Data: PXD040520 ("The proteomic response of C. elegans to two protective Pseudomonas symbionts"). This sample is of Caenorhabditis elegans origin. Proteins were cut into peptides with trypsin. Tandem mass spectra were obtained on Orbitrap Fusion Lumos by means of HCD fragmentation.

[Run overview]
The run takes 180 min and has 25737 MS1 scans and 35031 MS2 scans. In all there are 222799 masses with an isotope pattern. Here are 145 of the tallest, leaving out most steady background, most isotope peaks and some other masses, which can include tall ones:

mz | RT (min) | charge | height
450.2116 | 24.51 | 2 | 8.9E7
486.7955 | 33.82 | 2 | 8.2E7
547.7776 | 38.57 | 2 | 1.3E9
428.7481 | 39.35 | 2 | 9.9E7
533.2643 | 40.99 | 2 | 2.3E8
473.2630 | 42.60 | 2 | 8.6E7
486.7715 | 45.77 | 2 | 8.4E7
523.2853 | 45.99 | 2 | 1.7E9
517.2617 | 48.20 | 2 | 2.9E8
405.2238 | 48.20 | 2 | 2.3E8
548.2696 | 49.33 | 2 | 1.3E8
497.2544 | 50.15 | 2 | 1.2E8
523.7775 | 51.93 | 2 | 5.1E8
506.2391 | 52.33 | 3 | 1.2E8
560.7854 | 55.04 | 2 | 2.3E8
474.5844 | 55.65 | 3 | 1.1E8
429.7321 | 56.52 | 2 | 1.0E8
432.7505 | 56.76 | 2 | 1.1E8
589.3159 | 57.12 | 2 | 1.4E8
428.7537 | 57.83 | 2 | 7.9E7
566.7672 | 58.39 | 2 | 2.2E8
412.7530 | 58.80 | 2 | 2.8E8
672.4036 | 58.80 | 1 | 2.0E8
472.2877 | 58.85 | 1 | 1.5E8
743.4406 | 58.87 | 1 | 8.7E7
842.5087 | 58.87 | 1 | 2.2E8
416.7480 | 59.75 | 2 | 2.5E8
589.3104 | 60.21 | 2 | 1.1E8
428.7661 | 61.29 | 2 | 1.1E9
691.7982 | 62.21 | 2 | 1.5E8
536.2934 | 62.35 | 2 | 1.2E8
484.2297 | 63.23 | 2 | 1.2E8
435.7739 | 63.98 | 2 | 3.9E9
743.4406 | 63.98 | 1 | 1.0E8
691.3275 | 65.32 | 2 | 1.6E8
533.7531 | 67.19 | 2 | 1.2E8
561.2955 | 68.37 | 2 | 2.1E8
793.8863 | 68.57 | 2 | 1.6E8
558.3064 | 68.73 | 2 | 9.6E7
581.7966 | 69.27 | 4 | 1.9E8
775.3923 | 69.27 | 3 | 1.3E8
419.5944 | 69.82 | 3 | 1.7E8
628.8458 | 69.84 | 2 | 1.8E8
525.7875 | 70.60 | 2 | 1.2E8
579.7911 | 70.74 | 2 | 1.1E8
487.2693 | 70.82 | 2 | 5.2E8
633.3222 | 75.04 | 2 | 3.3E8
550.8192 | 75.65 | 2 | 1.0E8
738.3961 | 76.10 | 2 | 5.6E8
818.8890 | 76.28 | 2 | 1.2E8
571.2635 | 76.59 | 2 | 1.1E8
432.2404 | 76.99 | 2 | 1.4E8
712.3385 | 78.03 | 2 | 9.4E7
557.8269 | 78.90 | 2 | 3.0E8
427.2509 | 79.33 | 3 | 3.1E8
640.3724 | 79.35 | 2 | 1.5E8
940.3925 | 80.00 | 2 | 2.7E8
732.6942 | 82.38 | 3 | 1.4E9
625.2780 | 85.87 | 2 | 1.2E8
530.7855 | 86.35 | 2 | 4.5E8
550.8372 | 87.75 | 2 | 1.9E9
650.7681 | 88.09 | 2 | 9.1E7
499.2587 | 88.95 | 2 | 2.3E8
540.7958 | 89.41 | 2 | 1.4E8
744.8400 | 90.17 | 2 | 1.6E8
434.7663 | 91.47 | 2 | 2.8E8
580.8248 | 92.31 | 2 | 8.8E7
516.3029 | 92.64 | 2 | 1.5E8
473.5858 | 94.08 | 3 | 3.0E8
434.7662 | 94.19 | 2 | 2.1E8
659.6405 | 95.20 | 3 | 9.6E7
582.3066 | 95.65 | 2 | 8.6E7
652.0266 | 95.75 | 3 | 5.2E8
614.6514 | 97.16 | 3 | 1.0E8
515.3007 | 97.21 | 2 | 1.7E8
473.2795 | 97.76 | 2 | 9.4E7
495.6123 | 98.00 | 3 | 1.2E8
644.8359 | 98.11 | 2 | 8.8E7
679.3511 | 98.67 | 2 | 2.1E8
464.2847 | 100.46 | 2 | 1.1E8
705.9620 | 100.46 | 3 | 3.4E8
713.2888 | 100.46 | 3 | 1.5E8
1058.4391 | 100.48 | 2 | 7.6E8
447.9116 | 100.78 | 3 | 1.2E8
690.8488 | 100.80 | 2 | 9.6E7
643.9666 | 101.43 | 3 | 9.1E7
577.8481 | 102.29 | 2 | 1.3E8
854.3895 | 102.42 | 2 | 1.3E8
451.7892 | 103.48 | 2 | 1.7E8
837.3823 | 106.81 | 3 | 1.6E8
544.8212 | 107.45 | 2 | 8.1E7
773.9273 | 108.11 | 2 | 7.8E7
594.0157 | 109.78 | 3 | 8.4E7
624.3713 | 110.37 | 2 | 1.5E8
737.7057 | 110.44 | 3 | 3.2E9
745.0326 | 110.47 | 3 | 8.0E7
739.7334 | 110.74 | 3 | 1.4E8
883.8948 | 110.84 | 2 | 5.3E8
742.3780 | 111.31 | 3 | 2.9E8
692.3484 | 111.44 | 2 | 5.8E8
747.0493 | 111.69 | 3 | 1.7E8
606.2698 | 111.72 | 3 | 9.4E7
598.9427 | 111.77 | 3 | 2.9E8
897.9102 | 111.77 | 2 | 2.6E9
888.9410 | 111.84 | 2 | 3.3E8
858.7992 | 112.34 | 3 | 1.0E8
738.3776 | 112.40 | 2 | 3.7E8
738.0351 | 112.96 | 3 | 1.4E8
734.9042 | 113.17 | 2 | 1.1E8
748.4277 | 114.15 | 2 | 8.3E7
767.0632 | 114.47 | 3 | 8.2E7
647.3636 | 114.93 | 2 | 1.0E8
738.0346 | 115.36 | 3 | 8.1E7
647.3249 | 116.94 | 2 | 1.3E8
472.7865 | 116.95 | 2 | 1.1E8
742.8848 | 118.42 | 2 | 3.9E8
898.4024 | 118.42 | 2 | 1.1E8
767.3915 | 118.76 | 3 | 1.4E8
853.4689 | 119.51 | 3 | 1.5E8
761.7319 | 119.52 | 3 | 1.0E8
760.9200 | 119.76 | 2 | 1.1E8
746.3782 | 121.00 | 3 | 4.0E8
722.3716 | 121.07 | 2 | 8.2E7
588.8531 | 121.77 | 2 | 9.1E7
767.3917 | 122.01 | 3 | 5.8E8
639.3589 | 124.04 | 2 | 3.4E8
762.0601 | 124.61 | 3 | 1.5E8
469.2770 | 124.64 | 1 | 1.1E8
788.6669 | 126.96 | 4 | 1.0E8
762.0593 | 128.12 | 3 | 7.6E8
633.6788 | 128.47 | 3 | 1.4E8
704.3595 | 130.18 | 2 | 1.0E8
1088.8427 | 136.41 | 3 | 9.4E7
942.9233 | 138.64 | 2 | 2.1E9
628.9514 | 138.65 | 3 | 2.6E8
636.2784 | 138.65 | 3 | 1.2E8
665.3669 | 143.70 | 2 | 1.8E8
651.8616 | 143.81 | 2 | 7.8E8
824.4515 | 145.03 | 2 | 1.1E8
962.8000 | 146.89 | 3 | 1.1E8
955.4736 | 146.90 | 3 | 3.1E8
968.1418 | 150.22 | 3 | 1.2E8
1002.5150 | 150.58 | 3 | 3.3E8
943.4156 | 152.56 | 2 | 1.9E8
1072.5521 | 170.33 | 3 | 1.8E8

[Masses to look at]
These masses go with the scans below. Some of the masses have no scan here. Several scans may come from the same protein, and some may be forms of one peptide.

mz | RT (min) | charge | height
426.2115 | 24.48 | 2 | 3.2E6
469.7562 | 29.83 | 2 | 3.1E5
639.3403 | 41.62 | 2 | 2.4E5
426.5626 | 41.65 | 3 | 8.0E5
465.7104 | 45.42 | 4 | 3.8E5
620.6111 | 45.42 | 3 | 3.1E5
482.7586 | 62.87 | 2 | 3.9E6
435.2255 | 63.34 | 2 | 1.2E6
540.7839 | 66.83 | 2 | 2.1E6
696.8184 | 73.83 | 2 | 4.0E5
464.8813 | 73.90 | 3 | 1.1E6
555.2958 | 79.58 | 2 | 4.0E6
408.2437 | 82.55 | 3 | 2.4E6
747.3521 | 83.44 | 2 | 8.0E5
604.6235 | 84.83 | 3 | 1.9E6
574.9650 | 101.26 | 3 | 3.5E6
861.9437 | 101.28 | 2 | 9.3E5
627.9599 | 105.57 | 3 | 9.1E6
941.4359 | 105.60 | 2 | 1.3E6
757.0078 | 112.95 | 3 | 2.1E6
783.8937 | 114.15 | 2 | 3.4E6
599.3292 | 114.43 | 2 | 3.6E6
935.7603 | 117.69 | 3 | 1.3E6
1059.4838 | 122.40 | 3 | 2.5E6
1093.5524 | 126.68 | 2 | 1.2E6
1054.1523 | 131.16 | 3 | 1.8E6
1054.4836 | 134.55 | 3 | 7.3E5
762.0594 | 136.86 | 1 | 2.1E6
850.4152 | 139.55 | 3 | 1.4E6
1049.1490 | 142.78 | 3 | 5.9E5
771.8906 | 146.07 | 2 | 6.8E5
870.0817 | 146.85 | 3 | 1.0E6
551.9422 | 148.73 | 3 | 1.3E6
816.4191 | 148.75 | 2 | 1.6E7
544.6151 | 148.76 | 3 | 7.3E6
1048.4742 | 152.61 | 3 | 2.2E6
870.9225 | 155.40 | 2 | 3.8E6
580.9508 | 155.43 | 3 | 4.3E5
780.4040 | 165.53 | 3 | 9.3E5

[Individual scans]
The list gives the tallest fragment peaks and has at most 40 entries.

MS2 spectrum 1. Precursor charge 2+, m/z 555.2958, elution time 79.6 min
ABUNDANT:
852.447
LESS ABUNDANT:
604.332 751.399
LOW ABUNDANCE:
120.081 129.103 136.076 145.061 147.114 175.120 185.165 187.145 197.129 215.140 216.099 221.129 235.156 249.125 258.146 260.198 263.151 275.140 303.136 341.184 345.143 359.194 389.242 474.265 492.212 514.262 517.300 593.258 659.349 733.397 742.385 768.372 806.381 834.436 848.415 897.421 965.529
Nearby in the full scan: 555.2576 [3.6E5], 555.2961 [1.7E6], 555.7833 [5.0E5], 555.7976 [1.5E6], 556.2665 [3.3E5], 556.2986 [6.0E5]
Leading candidate: GSITFSALGEK
P(correct): 0.60
Next best: GISTFSALGEK (0.15)
The peaks leave doubt about the order of one residue pair.
Fragment matches under the best match: {"y8": 852.447, "y7": 751.399, "y6": 604.332, "b3": 258.146, "b4": 359.194, "internal-IT": 215.140, "b4-H2O": 341.184, "internal-TF-CO": 221.129, "immonium F": 120.081, "internal-IT-CO": 187.145, "y1": 147.114, "b9": 834.436, "y9": 965.529, "y5": 517.300, "internal-TF": 249.125, "b2": 145.061, "y1-H2O": 129.103, "y7-H2O": 733.397, "y9-H2O^2+": 474.265, "internal-IT-H2O": 197.129}

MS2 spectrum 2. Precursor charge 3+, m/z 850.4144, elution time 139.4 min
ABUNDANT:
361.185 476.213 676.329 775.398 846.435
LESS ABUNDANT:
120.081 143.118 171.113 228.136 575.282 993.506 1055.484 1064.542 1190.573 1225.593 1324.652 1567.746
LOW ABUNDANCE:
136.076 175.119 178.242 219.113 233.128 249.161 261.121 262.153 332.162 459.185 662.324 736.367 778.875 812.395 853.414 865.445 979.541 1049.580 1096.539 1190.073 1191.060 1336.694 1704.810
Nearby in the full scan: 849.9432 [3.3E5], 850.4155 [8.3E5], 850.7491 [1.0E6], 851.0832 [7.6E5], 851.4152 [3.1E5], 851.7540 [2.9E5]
Leading candidate: AVGFDLEIHNEPYAFAVTVN[Deamidated]GER
P(correct): 0.99
Fragment matches: {"y3": 361.185, "y6": 676.329, "y7": 775.398, "y8": 846.435, "y4": 476.213, "y9": 993.506, "a2": 143.118, "y12": 1324.652, "y10": 1064.542, "y5": 575.282, "b2": 171.113, "b11": 1225.593, "y21^2+ isotope": 1190.573, "y14": 1567.746, "b3": 228.136, "immonium F": 120.081, "y1": 175.119, "internal-PYA": 332.162, "y4-NH3": 459.185, "immonium Y": 136.076, "b14^2+": 778.875, "y15": 1704.810, "y21^2+": 1190.073, "internal-AF": 219.113, "b10": 1096.539}

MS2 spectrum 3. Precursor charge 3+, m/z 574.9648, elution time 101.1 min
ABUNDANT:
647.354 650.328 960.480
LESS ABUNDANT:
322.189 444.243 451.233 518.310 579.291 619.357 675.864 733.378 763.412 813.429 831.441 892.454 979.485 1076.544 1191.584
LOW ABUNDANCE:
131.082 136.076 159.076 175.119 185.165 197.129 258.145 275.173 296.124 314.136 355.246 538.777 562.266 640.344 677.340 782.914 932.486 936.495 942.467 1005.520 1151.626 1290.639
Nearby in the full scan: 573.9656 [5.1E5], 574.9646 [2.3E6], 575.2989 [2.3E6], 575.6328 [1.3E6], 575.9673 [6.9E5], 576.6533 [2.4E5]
Leading candidate: RVVYEPSELAQEFR
P(correct): 0.99
Fragment matches: {"b5": 647.354, "y5": 650.328, "b8": 960.480, "y4": 579.291, "y6": 763.412, "b4": 518.310, "y7": 892.454, "b7-H2O": 813.429, "y9": 1076.544, "y8": 979.485, "y2": 322.189, "a5": 619.357, "b7": 831.441, "y3": 451.233, "a8": 932.486, "y4-NH3": 562.266, "b3": 355.246, "y1": 175.119, "b8-H2O": 942.467, "immonium Y": 136.076, "internal-EPS-H2O": 296.124, "internal-EPS": 314.136, "y9^2+": 538.777}

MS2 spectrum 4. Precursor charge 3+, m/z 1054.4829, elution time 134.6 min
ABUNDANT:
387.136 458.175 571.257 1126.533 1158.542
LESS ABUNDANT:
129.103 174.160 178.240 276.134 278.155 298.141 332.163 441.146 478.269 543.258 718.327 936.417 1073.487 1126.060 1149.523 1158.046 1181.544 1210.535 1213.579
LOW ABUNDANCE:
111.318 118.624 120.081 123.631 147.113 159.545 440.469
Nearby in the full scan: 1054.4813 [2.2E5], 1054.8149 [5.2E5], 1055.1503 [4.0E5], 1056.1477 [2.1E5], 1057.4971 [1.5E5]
Leading candidate: C[Carbamidomethyl]PEALFQPSFLGM[Oxidation]ESAGIHETSYN[Deamidated]SIMK
P(correct): 0.85
Fragment matches: {"b3": 387.136, "b4": 458.175, "y21-CH4SO^2+": 1126.533, "y21^2+": 1158.542, "b5": 571.257, "y10": 1210.535, "internal-PEA": 298.141, "b6": 718.327, "y17^2+": 936.417, "y4": 478.269, "y9": 1073.487, "internal-FQ": 276.134, "y21-H2O^2+": 1149.523, "y2": 278.155, "y1-H2O": 129.103, "internal-PSF": 332.163, "immonium F": 120.081, "y1": 147.113}

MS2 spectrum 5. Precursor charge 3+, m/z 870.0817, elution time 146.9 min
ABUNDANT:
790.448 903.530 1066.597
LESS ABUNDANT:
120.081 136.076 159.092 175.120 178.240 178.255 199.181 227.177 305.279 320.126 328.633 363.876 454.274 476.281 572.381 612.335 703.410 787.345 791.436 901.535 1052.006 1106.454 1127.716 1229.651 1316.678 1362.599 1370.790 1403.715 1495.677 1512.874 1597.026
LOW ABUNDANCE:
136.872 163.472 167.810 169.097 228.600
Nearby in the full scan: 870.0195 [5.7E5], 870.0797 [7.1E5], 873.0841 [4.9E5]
Leading candidate: WGNSSSPAFGDVSSYYLSNLTTVR
P(correct): 0.90
Fragment matches: {"y7": 790.448, "y8": 903.530, "y9": 1066.597, "immonium Y": 136.076, "y6": 703.410, "b11": 1106.454, "y12": 1403.715, "y4": 476.281, "y1": 175.120, "b8": 787.345, "y11": 1316.678, "y10": 1229.651, "immonium F": 120.081, "immonium W": 159.092, "internal-FGD": 320.126, "internal-PA": 169.097}

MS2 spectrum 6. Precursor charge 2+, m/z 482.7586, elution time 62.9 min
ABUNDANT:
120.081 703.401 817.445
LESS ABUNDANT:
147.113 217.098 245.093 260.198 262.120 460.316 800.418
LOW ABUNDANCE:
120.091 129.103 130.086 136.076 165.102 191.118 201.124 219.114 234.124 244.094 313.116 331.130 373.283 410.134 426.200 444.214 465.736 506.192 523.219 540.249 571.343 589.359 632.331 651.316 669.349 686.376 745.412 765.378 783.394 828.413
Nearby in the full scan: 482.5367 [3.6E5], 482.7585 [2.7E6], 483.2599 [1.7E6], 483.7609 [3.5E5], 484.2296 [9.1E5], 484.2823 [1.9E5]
Leading candidate: FNNESLLK
P(correct): 0.99
Fragment matches: {"immonium F": 120.081, "y6": 703.401, "y7": 817.445, "y7-NH3": 800.418, "b2": 262.120, "y4": 460.316, "y2": 260.198, "b2-NH3": 245.093, "y1": 147.113, "y5": 589.359, "y6-NH3": 686.376, "y1-NH3": 130.086, "y1-H2O": 129.103, "internal-NE": 244.094, "y3": 373.283, "a2": 234.124, "y5-H2O": 571.343, "internal-NESL": 444.214, "internal-SL": 201.124}

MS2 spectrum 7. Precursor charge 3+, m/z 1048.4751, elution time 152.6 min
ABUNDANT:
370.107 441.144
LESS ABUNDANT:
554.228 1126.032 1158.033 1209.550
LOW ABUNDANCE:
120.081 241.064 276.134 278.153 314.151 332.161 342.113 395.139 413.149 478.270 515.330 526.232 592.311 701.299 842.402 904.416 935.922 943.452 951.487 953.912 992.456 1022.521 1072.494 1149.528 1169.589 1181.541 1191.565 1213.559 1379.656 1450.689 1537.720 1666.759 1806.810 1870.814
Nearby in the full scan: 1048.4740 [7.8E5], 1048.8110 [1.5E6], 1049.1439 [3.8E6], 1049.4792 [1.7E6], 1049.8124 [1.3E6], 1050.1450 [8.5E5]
Leading candidate: C[Pyro-carbamidomethyl]PEALFQPSFLGM[Oxidation]ESAGIHETSYNSIMK
P(correct): 0.75
Fragment matches: {"b4": 441.144, "b3": 370.107, "b5": 554.228, "y21^2+": 1158.033, "y10": 1209.550, "y21-CH4SO^2+": 1126.032, "b2": 241.064, "a4": 413.149, "y12": 1379.656, "y8": 943.452, "y22-NH3^2+": 1213.559, "y9": 1072.494, "y2": 278.153, "y14": 1537.720, "internal-PSF": 332.161, "y17^2+": 935.922, "internal-PSF-H2O": 314.151, "y21-NH3^2+": 1149.528, "y13": 1450.689, "y15": 1666.759, "a5": 526.232, "y4": 478.270, "internal-FQ": 276.134, "y7": 842.402, "y17": 1870.814, "a3": 342.113, "b6": 701.299, "immonium F": 120.081, "y5": 592.311, "y10-H2O": 1191.565, "y18^2+": 992.456}

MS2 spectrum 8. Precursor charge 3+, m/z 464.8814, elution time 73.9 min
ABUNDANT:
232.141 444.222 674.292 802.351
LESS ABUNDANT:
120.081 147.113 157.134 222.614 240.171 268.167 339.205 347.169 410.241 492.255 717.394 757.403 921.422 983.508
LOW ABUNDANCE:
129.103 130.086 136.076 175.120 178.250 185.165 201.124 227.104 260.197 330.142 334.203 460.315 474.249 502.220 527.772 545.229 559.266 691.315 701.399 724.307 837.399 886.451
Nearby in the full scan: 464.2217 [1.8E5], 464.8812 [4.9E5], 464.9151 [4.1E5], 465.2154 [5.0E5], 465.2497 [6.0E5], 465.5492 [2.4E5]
Leading candidate: TRDWDQFPN[Deamidated]GR
P(correct): 0.99
Fragment matches: {"y4": 444.222, "b6": 802.351, "b5": 674.292, "y2": 232.141, "immonium F": 120.081, "y3": 347.169, "y4^2+": 222.614, "y1": 175.120, "b4": 559.266, "y8-NH3^2+": 502.220, "y3-NH3": 330.142}

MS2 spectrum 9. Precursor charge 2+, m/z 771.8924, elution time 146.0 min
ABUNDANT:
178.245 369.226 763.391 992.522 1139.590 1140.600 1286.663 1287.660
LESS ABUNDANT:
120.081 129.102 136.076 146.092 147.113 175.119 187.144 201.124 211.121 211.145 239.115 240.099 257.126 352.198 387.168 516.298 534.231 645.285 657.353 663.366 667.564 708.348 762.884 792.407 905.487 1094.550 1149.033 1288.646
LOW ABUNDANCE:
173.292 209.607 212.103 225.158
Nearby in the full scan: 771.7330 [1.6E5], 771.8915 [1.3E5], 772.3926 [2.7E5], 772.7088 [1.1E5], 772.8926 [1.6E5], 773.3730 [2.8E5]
Leading candidate: QQFFSLEFFPPR
P(correct): 0.99
Fragment matches: {"parent-NH3^2+": 763.391, "y10 isotope": 1287.660, "y10": 1286.663, "y3": 369.226, "y8": 992.522, "y9 isotope": 1140.600, "y9": 1139.590, "y6": 792.407, "b2-H2O": 239.115, "b3-NH3": 387.168, "parent-H2O^2+": 762.884, "b2-NH3": 240.099, "y7": 905.487, "y5": 663.366, "immonium F": 120.081, "y4": 516.298, "b2": 257.126, "y1": 175.119, "b4-NH3": 534.231, "y3-NH3": 352.198, "internal-SL": 201.124}

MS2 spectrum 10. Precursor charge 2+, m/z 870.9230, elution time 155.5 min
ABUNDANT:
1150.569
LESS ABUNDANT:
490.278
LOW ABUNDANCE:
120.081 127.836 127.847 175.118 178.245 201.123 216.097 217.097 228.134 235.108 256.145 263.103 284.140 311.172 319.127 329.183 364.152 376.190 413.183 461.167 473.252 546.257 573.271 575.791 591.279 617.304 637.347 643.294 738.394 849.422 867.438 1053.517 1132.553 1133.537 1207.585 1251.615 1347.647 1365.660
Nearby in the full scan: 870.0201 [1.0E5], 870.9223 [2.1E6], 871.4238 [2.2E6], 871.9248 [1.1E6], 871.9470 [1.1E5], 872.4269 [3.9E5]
Leading candidate: FDLNTPWETFPAFR
P(correct): 0.99
Fragment matches: {"y9": 1150.569, "y4": 490.278, "y6": 738.394, "y7": 867.438, "y10": 1251.615, "y8": 1053.517, "b2": 263.103, "y11": 1365.660, "y5": 637.347, "internal-NT": 216.097, "y9^2+": 575.791, "internal-PW": 284.140, "y10-H2O^2+": 617.304, "b5": 591.279, "y4-NH3": 473.252, "internal-LN": 228.134, "immonium F": 120.081, "b3": 376.190, "a2": 235.108, "y1": 175.118, "y9-H2O": 1132.553, "internal-PWE": 413.183, "b5-H2O": 573.271, "y11-H2O": 1347.647, "y9-NH3": 1133.537, "y7-H2O": 849.422, "internal-LNT": 329.183, "internal-LNT-H2O": 311.172, "internal-PW-CO": 256.145}

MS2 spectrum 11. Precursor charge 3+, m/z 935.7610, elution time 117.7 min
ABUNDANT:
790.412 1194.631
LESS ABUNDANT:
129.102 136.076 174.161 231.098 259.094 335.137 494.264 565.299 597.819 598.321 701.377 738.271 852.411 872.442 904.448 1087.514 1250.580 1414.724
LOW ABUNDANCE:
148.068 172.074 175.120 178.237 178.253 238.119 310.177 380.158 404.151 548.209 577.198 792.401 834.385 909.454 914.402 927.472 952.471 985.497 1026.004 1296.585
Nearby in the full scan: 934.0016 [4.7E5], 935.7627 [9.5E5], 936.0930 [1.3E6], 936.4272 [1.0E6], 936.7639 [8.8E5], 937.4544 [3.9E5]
Leading candidate: EEYGNYFSIGC[Carbamidomethyl]AGYPLGHPQAPSYK
P(correct): 0.90
Fragment matches: {"y7": 790.412, "y11": 1194.631, "immonium Y": 136.076, "y4": 494.264, "internal-YGN": 335.137, "b2": 259.094, "y11^2+ isotope": 598.321, "y1-H2O": 129.102, "y11^2+": 597.819, "b6-H2O": 738.271, "y5": 565.299, "y13": 1414.724, "a2": 231.098, "y8": 927.472, "y2": 310.177, "y8-H2O": 909.454, "internal-GN": 172.074, "b3-H2O": 404.151}

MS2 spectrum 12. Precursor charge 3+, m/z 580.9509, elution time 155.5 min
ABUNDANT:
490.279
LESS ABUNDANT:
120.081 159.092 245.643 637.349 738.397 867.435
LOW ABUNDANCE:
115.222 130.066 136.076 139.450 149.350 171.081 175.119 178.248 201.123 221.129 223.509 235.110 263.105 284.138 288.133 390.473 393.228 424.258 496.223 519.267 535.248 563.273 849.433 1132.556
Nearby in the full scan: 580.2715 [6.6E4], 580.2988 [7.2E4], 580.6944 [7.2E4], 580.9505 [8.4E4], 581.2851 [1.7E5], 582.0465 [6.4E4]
The same neutral mass as scan 10, in a different charge state and at about the same time. Recurring here: scan 10's b2, y1, y4, y5, y6 and y7.
Leading candidate: FDLNTPWETFPAFR
P(correct): 0.99
Fragment matches: {"y4": 490.279, "y6": 738.397, "immonium F": 120.081, "y4^2+": 245.643, "y5": 637.349, "y7": 867.435, "immonium W": 159.092, "b2": 263.105, "internal-PW": 284.138, "y1": 175.119, "y9-H2O": 1132.556, "y3": 393.228, "y7-H2O": 849.433, "a2": 235.110}

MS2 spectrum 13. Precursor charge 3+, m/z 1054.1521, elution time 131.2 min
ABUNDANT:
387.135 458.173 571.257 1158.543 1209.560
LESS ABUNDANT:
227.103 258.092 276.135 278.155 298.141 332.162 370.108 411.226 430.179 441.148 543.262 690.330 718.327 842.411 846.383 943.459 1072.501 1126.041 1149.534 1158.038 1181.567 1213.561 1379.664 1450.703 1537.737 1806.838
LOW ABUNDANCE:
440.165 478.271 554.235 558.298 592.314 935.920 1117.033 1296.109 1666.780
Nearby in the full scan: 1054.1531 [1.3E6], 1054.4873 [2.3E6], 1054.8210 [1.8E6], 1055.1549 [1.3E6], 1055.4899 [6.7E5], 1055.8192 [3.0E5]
Relative to scan 4, the neutral mass is about 0.99 Da lighter. The peaks in common include that scan's b3, b4, b5, b6, y2 and y4. Shifted by that mass, divided by the ion's charge: scan 4's y9 to 1072.501, y10 to 1209.560, y17^2+ to 935.920, y21^2+ to 1158.038.
Leading candidate: C[Carbamidomethyl]PEALFQPSFLGM[Oxidation]ESAGIHETSYNSIMK
P(correct): 0.99
Fragment matches: {"b3": 387.135, "b4": 458.173, "y21^2+ isotope": 1158.543, "b5": 571.257, "y10": 1209.560, "y21^2+": 1158.038, "y21-CH4SO^2+": 1126.041, "internal-PEA": 298.141, "y8": 943.459, "b2": 258.092, "a5": 543.262, "b6": 718.327, "y2": 278.155, "y9": 1072.501, "b7": 846.383, "y12": 1379.664, "y14": 1537.737, "y22-NH3^2+": 1213.561, "y7": 842.411, "y13": 1450.703, "internal-PSF": 332.162, "internal-FQ": 276.135, "internal-PEAL": 411.226, "y21-NH3^2+": 1149.534, "y17-CH4SO": 1806.838, "internal-PE": 227.103, "a4": 430.179, "a6": 690.330, "y5": 592.314, "y17^2+": 935.920, "y15": 1666.780, "b4-H2O": 440.165, "y4": 478.271, "internal-PEALF": 558.298}

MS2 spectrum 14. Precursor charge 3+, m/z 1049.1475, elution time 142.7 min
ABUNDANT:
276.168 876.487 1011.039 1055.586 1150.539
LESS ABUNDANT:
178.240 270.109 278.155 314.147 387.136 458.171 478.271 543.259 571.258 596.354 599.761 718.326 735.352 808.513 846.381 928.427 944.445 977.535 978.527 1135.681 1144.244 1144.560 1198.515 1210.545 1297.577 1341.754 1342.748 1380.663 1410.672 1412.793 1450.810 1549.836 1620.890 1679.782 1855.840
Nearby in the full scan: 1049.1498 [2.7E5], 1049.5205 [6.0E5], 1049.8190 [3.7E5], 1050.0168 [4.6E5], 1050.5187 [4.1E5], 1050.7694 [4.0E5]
Relative to scan 4, this peptide measures about 16.01 Da lighter. The peaks in common include that scan's b3, b4, b5, b6, y2, y4 and y10. Moved by the same mass, divided by the ion's charge: that scan's y17^2+ to 928.427, y21^2+ to 1150.539.
Leading candidate: C[Carbamidomethyl]PEALFQPSFLGMESAGIHETSYN[Deamidated]SIMK
P(correct): 0.85
Fragment matches: {"y21^2+": 1150.539, "b3": 387.136, "b4": 458.171, "y10": 1210.545, "y4": 478.271, "b5": 571.258, "y17": 1855.840, "y12": 1380.663, "y8": 944.445, "y17^2+": 928.427, "b7": 846.381, "y2": 278.155, "b6": 718.326, "a5": 543.259}

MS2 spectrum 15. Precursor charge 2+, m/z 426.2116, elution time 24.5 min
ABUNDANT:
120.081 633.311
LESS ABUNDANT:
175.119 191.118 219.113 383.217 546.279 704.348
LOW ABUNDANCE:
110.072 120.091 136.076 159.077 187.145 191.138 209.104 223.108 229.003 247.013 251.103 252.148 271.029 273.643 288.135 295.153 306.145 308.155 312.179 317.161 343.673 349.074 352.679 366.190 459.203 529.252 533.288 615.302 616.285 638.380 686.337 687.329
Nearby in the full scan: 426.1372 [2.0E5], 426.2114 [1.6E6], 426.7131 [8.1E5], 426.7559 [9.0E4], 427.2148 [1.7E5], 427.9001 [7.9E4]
Leading candidate: FASYAHR
P(correct): 0.99
Fragment matches: {"y5": 633.311, "immonium F": 120.081, "y6": 704.348, "a2": 191.118, "y3": 383.217, "y4": 546.279, "y1": 175.119, "b2": 219.113, "y2": 312.179, "internal-SY-CO": 223.108, "y5-NH3": 616.285, "y6-H2O": 686.337, "y2-NH3": 295.153, "y5^2+": 317.161, "y5-H2O^2+": 308.155, "y6-NH3": 687.329, "y5-H2O": 615.302, "b3-H2O": 288.135, "y6^2+": 352.679, "y4^2+": 273.643, "y3-NH3": 366.190, "y6-H2O^2+": 343.673, "internal-SY": 251.103, "immonium Y": 136.076, "internal-AH": 209.104, "b3": 306.145, "y4-NH3": 529.252, "internal-SYAH": 459.203, "immonium H": 110.072, "internal-AS": 159.077}

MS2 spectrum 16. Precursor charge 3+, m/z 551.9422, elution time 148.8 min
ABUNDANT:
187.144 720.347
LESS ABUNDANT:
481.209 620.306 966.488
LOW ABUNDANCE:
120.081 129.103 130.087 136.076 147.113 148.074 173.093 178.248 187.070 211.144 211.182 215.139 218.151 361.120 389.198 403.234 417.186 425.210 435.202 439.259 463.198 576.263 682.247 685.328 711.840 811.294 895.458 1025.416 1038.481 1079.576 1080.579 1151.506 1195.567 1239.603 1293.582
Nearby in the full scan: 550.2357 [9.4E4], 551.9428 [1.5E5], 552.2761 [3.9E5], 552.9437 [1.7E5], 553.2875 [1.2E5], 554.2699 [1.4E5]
Leading candidate: TIAEC[Carbamidomethyl]LADELINAAK, carrying a sodium ion in place of a proton (+21.982 Da) at an undetermined site
P(correct): 0.90
Fragment matches: {"a2": 187.144, "y13^2+": 720.347, "y9": 966.488, "y11^2+": 620.306, "b2": 215.139, "y1": 147.113, "internal-AEC[Carbamidomethyl]": 361.120, "y8": 895.458, "y2": 218.151, "y10 isotope": 1080.579, "internal-AD": 187.070, "y11": 1239.603, "y4": 403.234, "y1-H2O": 129.103, "b9": 1025.416, "y10": 1079.576, "y13-NH3^2+": 711.840, "y1-NH3": 130.087}

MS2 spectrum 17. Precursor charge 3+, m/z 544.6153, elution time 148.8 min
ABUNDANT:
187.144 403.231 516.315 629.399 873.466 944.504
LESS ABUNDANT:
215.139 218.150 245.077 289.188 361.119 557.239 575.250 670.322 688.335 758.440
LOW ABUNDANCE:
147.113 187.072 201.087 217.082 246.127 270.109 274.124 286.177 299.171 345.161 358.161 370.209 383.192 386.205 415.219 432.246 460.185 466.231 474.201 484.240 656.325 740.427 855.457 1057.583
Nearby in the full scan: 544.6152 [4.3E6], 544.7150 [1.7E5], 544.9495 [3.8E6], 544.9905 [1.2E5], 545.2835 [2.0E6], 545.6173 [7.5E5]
Against scan 16, the neutral mass is about 21.98 Da lighter. Shared peaks include that scan's b2, y1, y2 and y4. Shifted by that mass: that scan's y8 to 873.466, y9 to 944.504, y10 to 1057.583.
Leading candidate: TIAEC[Carbamidomethyl]LADELINAAK
P(correct): 0.99
Fragment matches: {"y5": 516.315, "y8": 873.466, "a2": 187.144, "y4": 403.231, "y6": 629.399, "y9": 944.504, "b5": 575.250, "internal-AEC[Carbamidomethyl]": 361.119, "y7": 758.440, "b2": 215.139, "internal-DE": 245.077, "b5-H2O": 557.239, "y3": 289.188, "b6-H2O": 670.322, "b6": 688.335, "y2": 218.150, "b4": 415.219, "internal-INA": 299.171, "y4-NH3": 386.205, "internal-DEL": 358.161, "internal-C[Carbamidomethyl]LAD": 460.185, "b3": 286.177, "internal-AE": 201.087, "internal-C[Carbamidomethyl]L-CO": 246.127, "internal-IAEC[Carbamidomethyl]": 474.201, "y8-H2O": 855.457, "internal-INAA": 370.209, "internal-DE-CO": 217.082, "y1": 147.113, "y7-H2O": 740.427, "internal-C[Carbamidomethyl]L": 274.124, "internal-AD": 187.072, "y10": 1057.583, "internal-C[Carbamidomethyl]LA": 345.161}

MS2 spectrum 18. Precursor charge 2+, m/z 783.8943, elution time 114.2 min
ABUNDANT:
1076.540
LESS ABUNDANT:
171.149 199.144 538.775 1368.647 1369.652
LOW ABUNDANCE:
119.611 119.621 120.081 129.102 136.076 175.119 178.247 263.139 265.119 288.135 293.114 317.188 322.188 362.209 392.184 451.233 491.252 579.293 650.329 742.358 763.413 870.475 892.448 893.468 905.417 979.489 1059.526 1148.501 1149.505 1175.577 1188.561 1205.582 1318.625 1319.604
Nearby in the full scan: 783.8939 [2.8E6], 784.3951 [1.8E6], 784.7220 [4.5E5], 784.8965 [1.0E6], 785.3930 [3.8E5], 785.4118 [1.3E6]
Compared with scan 3, the neutral mass is about 156.10 Da lighter. Recurring here: that scan's y3, y4, y5, y6, y7, y8, y9 and y9^2+. Shifted by that mass: scan 3's b3 to 199.144 (b2 here), b4 to 362.209 (b3 here), b5 to 491.252 (b4 here).
Leading candidate: VVYEPSELAQEFR
P(correct): 0.99
Fragment matches: {"y9": 1076.540, "b2": 199.144, "y11 isotope": 1369.652, "y11": 1368.647, "a2": 171.149, "y9^2+": 538.775, "internal-YE": 293.114, "immonium Y": 136.076, "y8": 979.489, "y5": 650.329, "y10": 1205.582, "internal-YE-CO": 265.119, "y6": 763.413, "b3": 362.209, "y4": 579.293, "y2": 322.188, "y7": 892.448, "y3": 451.233, "internal-VY": 263.139, "y1": 175.119, "y10-NH3": 1188.561, "internal-VYE": 392.184, "immonium F": 120.081, "b4": 491.252}

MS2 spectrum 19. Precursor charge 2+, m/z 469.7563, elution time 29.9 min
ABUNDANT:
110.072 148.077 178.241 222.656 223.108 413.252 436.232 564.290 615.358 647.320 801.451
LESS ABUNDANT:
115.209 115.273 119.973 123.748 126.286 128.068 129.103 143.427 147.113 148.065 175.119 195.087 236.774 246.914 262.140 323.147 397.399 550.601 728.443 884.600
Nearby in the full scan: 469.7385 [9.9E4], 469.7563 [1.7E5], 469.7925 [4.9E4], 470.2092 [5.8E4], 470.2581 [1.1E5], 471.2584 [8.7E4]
Leading candidate: HGGAIQLDK
P(correct): 0.50
Next best: HGGALQLDK (0.50)
The sequence fits with Ile and with Leu.
Fragment matches under the best match: {"y8": 801.451, "b6": 564.290, "b5": 436.232, "immonium H": 110.072, "y2": 262.140, "b2": 195.087, "y1": 147.113, "b4": 323.147, "y1-H2O": 129.103}

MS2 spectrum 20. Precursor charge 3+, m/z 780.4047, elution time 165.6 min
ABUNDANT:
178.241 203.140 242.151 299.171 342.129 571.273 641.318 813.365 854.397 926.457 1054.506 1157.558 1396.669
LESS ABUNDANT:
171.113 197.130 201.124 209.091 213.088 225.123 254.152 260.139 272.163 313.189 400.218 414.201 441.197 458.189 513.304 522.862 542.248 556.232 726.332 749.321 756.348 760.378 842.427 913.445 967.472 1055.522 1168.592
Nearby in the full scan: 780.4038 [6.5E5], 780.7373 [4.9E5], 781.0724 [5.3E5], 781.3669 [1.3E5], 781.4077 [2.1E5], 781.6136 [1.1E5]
Leading candidate: LSPDEVN[Deamidated]GLQIGGDVEITGIQLA
P(correct): 0.90
Fragment matches: {"y2": 203.140, "b10": 1054.506, "internal-GLQ": 299.171, "b8": 813.365, "b6": 641.318, "b14": 1396.669, "internal-PDE": 342.129, "b9": 926.457, "b7": 756.348, "y3-H2O": 313.189, "b2": 201.124, "b5": 542.248, "internal-N[Deamidated]GLQ": 414.201, "internal-PDEVN[Deamidated]": 556.232, "internal-ITG": 272.163, "internal-TGIQ": 400.218, "internal-ITG-H2O": 254.152}

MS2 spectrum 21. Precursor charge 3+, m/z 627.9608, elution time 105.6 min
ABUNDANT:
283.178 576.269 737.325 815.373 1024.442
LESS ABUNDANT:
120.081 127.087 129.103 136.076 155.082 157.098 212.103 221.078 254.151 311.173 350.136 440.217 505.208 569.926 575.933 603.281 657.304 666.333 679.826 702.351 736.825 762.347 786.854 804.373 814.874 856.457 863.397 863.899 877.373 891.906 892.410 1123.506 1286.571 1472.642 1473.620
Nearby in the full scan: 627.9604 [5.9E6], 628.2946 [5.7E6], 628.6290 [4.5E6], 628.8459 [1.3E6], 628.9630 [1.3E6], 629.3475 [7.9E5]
Leading candidate: VGPGVGEYVFDKEHFSD
P(correct): 0.99
Fragment matches: {"y8": 1024.442, "a4": 283.178, "y15^3+ isotope": 576.269, "y14^2+ isotope": 815.373, "y12^2+ isotope": 737.325, "y7": 877.373, "y12^2+": 736.825, "y16^2+ isotope": 892.410, "y15^3+": 575.933, "internal-PGVGEY": 603.281, "internal-GP": 155.082, "y9": 1123.506, "y14^2+": 814.874, "y2": 221.078, "y3-H2O": 350.136, "b4": 311.173, "internal-PGVGE": 440.217, "y15^2+ isotope": 863.899, "y4": 505.208, "immonium F": 120.081, "y6": 762.347, "y10": 1286.571, "b3": 254.151, "y16^2+": 891.906, "internal-GPG": 212.103, "immonium Y": 136.076, "b2": 157.098, "y12": 1472.642, "internal-GP-CO": 127.087, "a2": 129.103, "y15^2+": 863.397}

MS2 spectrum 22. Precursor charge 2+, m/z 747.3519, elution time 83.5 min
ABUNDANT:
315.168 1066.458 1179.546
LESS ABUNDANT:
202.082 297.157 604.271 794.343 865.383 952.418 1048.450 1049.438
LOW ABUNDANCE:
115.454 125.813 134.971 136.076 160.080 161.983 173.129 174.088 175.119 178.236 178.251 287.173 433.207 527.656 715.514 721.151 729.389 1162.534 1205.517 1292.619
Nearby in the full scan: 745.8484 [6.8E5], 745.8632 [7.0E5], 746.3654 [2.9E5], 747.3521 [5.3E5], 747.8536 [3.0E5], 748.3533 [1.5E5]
Leading candidate: NSLINSAW[Trp->Kynurenin]GNEER
P(correct): 0.90
Fragment matches: {"y9": 1066.458, "y10": 1179.546, "b3": 315.168, "y8": 952.418, "b3-H2O": 297.157, "y7": 865.383, "y5": 604.271, "y6": 794.343, "y9-NH3": 1049.438, "y9-H2O": 1048.450, "b2": 202.082, "y11": 1292.619, "y10-NH3": 1162.534, "y1": 175.119, "a3": 287.173, "y3": 433.207, "a2": 174.088}

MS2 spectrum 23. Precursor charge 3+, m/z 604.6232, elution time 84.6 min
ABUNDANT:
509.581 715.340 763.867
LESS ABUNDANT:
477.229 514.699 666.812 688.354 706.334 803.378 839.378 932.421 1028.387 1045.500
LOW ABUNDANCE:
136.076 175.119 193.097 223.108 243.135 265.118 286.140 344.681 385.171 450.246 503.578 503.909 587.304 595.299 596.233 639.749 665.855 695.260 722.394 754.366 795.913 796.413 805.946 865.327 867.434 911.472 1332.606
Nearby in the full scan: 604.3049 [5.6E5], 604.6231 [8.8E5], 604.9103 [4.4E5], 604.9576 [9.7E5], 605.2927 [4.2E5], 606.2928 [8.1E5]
Leading candidate: GDLPPGTELEDTHQFR
P(correct): 0.99
Fragment matches: {"y13^2+": 763.867, "y13^3+": 509.581, "y12^2+": 715.340, "y7": 932.421, "y11^2+": 666.812, "y12-H2O^2+": 706.334, "y8": 1045.500, "y5": 688.354, "y6": 803.378, "y5^2+": 344.681, "y3": 450.246, "y11": 1332.606, "y1": 175.119, "b3": 286.140, "y4": 587.304, "internal-EL": 243.135, "internal-PGTE": 385.171}

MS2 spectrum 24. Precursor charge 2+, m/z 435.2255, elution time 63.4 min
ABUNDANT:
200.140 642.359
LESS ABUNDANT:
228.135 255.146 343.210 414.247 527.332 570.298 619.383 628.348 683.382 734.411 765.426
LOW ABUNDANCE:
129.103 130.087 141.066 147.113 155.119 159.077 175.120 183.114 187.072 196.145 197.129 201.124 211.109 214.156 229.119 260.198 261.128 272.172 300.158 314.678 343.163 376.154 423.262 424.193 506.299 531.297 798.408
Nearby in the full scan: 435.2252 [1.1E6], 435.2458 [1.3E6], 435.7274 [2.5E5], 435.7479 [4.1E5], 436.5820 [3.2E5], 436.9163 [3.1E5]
Leading candidate: ADLM[Oxidation]YLK
P(correct): 0.99
Fragment matches: {"y5-CH4SO": 619.383, "y5": 683.382, "y6-CH4SO": 734.411, "y4": 570.298, "y3": 423.262, "y6": 798.408, "y1": 147.113, "b2": 187.072, "a2": 159.077, "y4-CH4SO": 506.299, "y2": 260.198, "b3": 300.158, "y1-NH3": 130.087, "y1-H2O": 129.103}

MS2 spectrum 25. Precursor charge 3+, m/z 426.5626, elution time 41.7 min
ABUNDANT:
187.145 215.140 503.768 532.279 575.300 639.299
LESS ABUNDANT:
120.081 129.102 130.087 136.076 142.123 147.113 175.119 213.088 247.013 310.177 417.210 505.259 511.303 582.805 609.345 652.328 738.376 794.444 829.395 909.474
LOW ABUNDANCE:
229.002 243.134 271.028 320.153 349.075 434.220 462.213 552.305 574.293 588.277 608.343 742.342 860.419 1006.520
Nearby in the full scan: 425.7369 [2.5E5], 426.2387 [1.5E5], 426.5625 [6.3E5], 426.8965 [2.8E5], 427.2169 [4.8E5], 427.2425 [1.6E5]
Leading candidate: ITGPDNKEIYK
P(correct): 0.99
Fragment matches: {"a2": 187.145, "y8^2+": 503.768, "y9^2+": 532.279, "b2": 215.140, "y2": 310.177, "y1": 147.113, "immonium Y": 136.076, "y1-H2O": 129.102, "y7": 909.474, "y1-NH3": 130.087, "y10^2+": 582.805, "y6": 794.444, "internal-PD": 213.088, "y4": 552.305, "internal-EI": 243.134, "y10-NH3^2+": 574.293, "y8": 1006.520}

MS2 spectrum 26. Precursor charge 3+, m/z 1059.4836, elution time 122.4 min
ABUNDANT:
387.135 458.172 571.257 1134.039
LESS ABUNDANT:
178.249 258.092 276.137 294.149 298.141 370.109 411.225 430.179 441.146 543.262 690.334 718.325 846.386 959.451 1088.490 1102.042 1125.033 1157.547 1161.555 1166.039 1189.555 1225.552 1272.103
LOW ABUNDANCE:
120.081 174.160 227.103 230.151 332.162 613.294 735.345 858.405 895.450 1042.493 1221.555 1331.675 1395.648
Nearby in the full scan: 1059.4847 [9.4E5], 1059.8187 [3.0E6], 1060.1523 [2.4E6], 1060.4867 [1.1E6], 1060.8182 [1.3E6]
Relative to scan 13, this peptide measures about 15.99 Da heavier. The peaks in common include scan 13's b2, b3, b4, b5, b6 and b7. Shifted by that mass: that scan's y2 to 294.149, y7 to 858.405, y8 to 959.451, y9 to 1088.490, y10 to 1225.552.
Leading candidate: C[Carbamidomethyl]PEALFQPSFLGM[Oxidation]ESAGIHETSYNSIM[Oxidation]K
P(correct): 0.90
Fragment matches: {"b3": 387.135, "b4": 458.172, "y21-CH4SO^2+": 1134.039, "b5": 571.257, "y21^2+": 1166.039, "y2": 294.149, "internal-PEA": 298.141, "y10-CH4SO": 1161.555, "a5": 543.262, "b6": 718.325, "y10": 1225.552, "b2": 258.092, "b7": 846.386, "internal-PEAL": 411.225, "y8": 959.451, "y2-H2O": 276.137, "a6": 690.334, "a4": 430.179, "y9": 1088.490, "internal-PSF": 332.162, "y2-CH4SO": 230.151, "y8-CH4SO": 895.450, "y22-NH3^2+": 1221.555, "immonium F": 120.081, "y7": 858.405, "internal-PE": 227.103}

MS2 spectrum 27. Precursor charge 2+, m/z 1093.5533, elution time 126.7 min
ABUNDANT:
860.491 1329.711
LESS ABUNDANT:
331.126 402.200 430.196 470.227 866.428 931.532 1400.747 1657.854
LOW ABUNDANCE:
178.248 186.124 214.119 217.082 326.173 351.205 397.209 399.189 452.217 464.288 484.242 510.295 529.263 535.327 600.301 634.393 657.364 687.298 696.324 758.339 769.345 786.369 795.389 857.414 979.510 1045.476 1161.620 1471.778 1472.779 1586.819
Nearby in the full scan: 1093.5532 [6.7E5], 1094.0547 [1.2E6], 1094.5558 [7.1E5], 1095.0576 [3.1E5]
Leading candidate: SENVVADAAPATEAPEVALFGK
P(correct): 0.99
Fragment matches: {"y13": 1329.711, "y8": 860.491, "b4": 430.196, "b3": 331.126, "a4": 402.200, "internal-PATEA": 470.227, "y9": 931.532, "y14": 1400.747, "y17": 1657.854, "y15 isotope": 1472.779, "b2": 217.082, "b5": 529.263, "internal-APEV": 397.209, "y2-H2O": 186.124, "y5": 535.327, "y15": 1471.778, "y16": 1586.819, "y3": 351.205, "internal-NV": 214.119, "y11": 1161.620, "internal-PEVAL": 510.295, "internal-PATE": 399.189, "b8": 786.369, "y4": 464.288, "b8-NH3": 769.345, "b6": 600.301, "internal-PEV": 326.173, "internal-PEVALF": 657.364, "y6": 634.393}

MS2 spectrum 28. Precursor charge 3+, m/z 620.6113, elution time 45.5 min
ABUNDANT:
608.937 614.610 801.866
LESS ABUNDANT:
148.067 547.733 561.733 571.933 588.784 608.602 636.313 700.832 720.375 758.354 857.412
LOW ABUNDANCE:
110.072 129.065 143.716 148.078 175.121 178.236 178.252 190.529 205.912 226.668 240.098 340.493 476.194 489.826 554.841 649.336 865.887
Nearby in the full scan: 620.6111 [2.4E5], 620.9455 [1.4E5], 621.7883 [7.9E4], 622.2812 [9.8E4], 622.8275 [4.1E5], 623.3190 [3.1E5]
Leading candidate: EQSDEEREHATELMR
P(correct): 0.99
Fragment matches: {"y13^2+": 801.866, "parent-H2O^3+": 614.610, "y10^2+": 636.313, "y11^2+": 700.832, "y12^2+": 758.354, "b9-H2O^2+": 561.733, "y6": 720.375, "b2-H2O": 240.098, "y1": 175.121, "y5": 649.336, "y14^2+": 865.887, "immonium H": 110.072}

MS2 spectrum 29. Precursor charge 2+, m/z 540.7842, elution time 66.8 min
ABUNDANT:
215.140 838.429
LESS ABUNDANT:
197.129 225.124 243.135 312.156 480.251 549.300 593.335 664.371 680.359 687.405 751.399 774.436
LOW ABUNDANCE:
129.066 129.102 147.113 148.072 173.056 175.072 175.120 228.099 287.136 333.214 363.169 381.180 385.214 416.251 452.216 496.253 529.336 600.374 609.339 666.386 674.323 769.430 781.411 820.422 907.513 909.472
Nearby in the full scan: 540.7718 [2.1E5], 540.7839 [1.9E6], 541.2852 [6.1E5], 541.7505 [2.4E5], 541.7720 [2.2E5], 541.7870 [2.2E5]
Leading candidate: ELSSALM[Oxidation]SVK
P(correct): 0.99
Fragment matches: {"y8": 838.429, "a2": 215.140, "y5": 593.335, "y7": 751.399, "y6": 664.371, "y8-CH4SO": 774.436, "y4": 480.251, "y7-CH4SO": 687.405, "b3-H2O": 312.156, "b2-H2O": 225.124, "b2": 243.135, "y6-CH4SO": 600.374, "y3": 333.214, "y1": 147.113, "y5-CH4SO": 529.336, "y4-CH4SO": 416.251, "y1-H2O": 129.102, "y8-H2O": 820.422, "internal-SS": 175.072}

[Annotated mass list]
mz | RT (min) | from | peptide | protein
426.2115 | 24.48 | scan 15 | FASYAHR | lec-2
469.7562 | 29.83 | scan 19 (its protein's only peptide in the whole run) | HGGAIQLDK (I or L uncertain) | ugt-17 (rests on one peptide)
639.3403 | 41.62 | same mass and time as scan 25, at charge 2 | ITGPDNKEIYK | sel-9
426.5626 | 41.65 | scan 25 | ITGPDNKEIYK | sel-9
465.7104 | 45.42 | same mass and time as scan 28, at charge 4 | EQSDEEREHATELMR | ftn-2
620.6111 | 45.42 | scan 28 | EQSDEEREHATELMR | ftn-2
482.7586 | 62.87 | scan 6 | FNNESLLK | ftn-2
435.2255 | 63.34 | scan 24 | ADLM[Oxidation]YLK | mthf-1
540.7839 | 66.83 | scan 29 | ELSSALM[Oxidation]SVK | sel-9
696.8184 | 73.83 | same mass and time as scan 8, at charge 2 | TRDWDQFPN[Deamidated]GR | mthf-1
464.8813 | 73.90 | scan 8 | TRDWDQFPN[Deamidated]GR | mthf-1
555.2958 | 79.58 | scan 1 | GSITFSALGEK (uncertain) | -
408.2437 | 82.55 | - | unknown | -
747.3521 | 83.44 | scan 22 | NSLINSAW[Trp->Kynurenin]GNEER | lec-2
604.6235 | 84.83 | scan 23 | GDLPPGTELEDTHQFR | mthf-1
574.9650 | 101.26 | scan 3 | RVVYEPSELAQEFR | nuo-2
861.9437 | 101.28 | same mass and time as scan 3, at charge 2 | RVVYEPSELAQEFR | nuo-2
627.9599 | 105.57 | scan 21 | VGPGVGEYVFDKEHFSD | ftn-2
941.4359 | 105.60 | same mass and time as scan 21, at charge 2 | VGPGVGEYVFDKEHFSD | ftn-2
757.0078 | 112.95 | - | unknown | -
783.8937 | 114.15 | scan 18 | VVYEPSELAQEFR | nuo-2
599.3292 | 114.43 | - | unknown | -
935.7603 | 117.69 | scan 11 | EEYGNYFSIGC[Carbamidomethyl]AGYPLGHPQAPSYK | mthf-1
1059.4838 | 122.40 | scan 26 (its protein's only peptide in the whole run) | C[Carbamidomethyl]PEALFQPSFLGM[Oxidation]ESAGIHETSYNSIM[Oxidation]K | act-4 (or a close relative) (rests on one peptide)
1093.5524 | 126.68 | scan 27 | SENVVADAAPATEAPEVALFGK | rps-5
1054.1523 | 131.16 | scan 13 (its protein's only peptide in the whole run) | C[Carbamidomethyl]PEALFQPSFLGM[Oxidation]ESAGIHETSYNSIMK | act-4 (or a close relative) (rests on one peptide)
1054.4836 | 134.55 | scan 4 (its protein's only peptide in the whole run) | C[Carbamidomethyl]PEALFQPSFLGM[Oxidation]ESAGIHETSYN[Deamidated]SIMK | act-4 (or a close relative) (rests on one peptide)
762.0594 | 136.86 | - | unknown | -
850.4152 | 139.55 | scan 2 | AVGFDLEIHNEPYAFAVTVN[Deamidated]GER | lec-2
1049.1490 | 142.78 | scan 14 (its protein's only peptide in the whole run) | C[Carbamidomethyl]PEALFQPSFLGMESAGIHETSYN[Deamidated]SIMK | act-4 (or a close relative) (rests on one peptide)
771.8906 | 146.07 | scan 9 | QQFFSLEFFPPR | mthf-1
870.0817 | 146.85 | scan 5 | WGNSSSPAFGDVSSYYLSNLTTVR | mthf-1
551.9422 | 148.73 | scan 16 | TIAEC[Carbamidomethyl]LADELINAAK and a sodium ion in place of a proton (+21.982 Da), position not fixed by the fragments | rps-5
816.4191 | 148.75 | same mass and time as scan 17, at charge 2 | TIAEC[Carbamidomethyl]LADELINAAK | rps-5
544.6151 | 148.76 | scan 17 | TIAEC[Carbamidomethyl]LADELINAAK | rps-5
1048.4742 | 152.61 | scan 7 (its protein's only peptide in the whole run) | C[Pyro-carbamidomethyl]PEALFQPSFLGM[Oxidation]ESAGIHETSYNSIMK (uncertain) | act-4 (or a close relative), if the peptide is right (rests on one peptide)
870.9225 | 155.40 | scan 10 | FDLNTPWETFPAFR | nuo-2
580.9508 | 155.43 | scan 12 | FDLNTPWETFPAFR | nuo-2
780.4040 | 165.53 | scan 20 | LSPDEVN[Deamidated]GLQIGGDVEITGIQLA | lec-2

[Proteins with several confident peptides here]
- Scans 2, 15, 20 and 22: 4 peptides of 32 kDa GBP (lec-2, Q20684). These scans cover residues 1172-1184 and 1193-1245 of its 1245 residues.
- Scans 3, 10, 12 and 18: 3 peptides of NADH dehydrogenase [ubiquinone] iron-sulfur protein 3, mitochondrial (nuo-2, Q86NC2). These scans cover residues 215-228 and 230-243 of its 268 residues.
- Scans 5, 8, 9, 11, 23 and 24: 6 peptides of Probable methylenetetrahydrofolate reductase (NADPH) (mthf-1, Q17693). These scans cover residues 70-81, 172-187, 197-228 and 392-426 of its 663 residues.
- Scans 6, 21 and 28: 3 peptides of Ferritin (ftn-2, Q9TYS3). These scans cover residues 53-67, 105-112 and 154-170 of its 170 residues.
- Scans 16, 17 and 27: 2 peptides of Small ribosomal subunit protein uS7 (rps-5, P49041). These scans cover residues 7-28 and 174-188 of its 210 residues.
- Scans 25 and 29: 2 peptides of Suppressor/enhancer of lin-12 protein 9 (sel-9, O17528). These scans cover residues 59-69 and 138-147 of its 203 residues.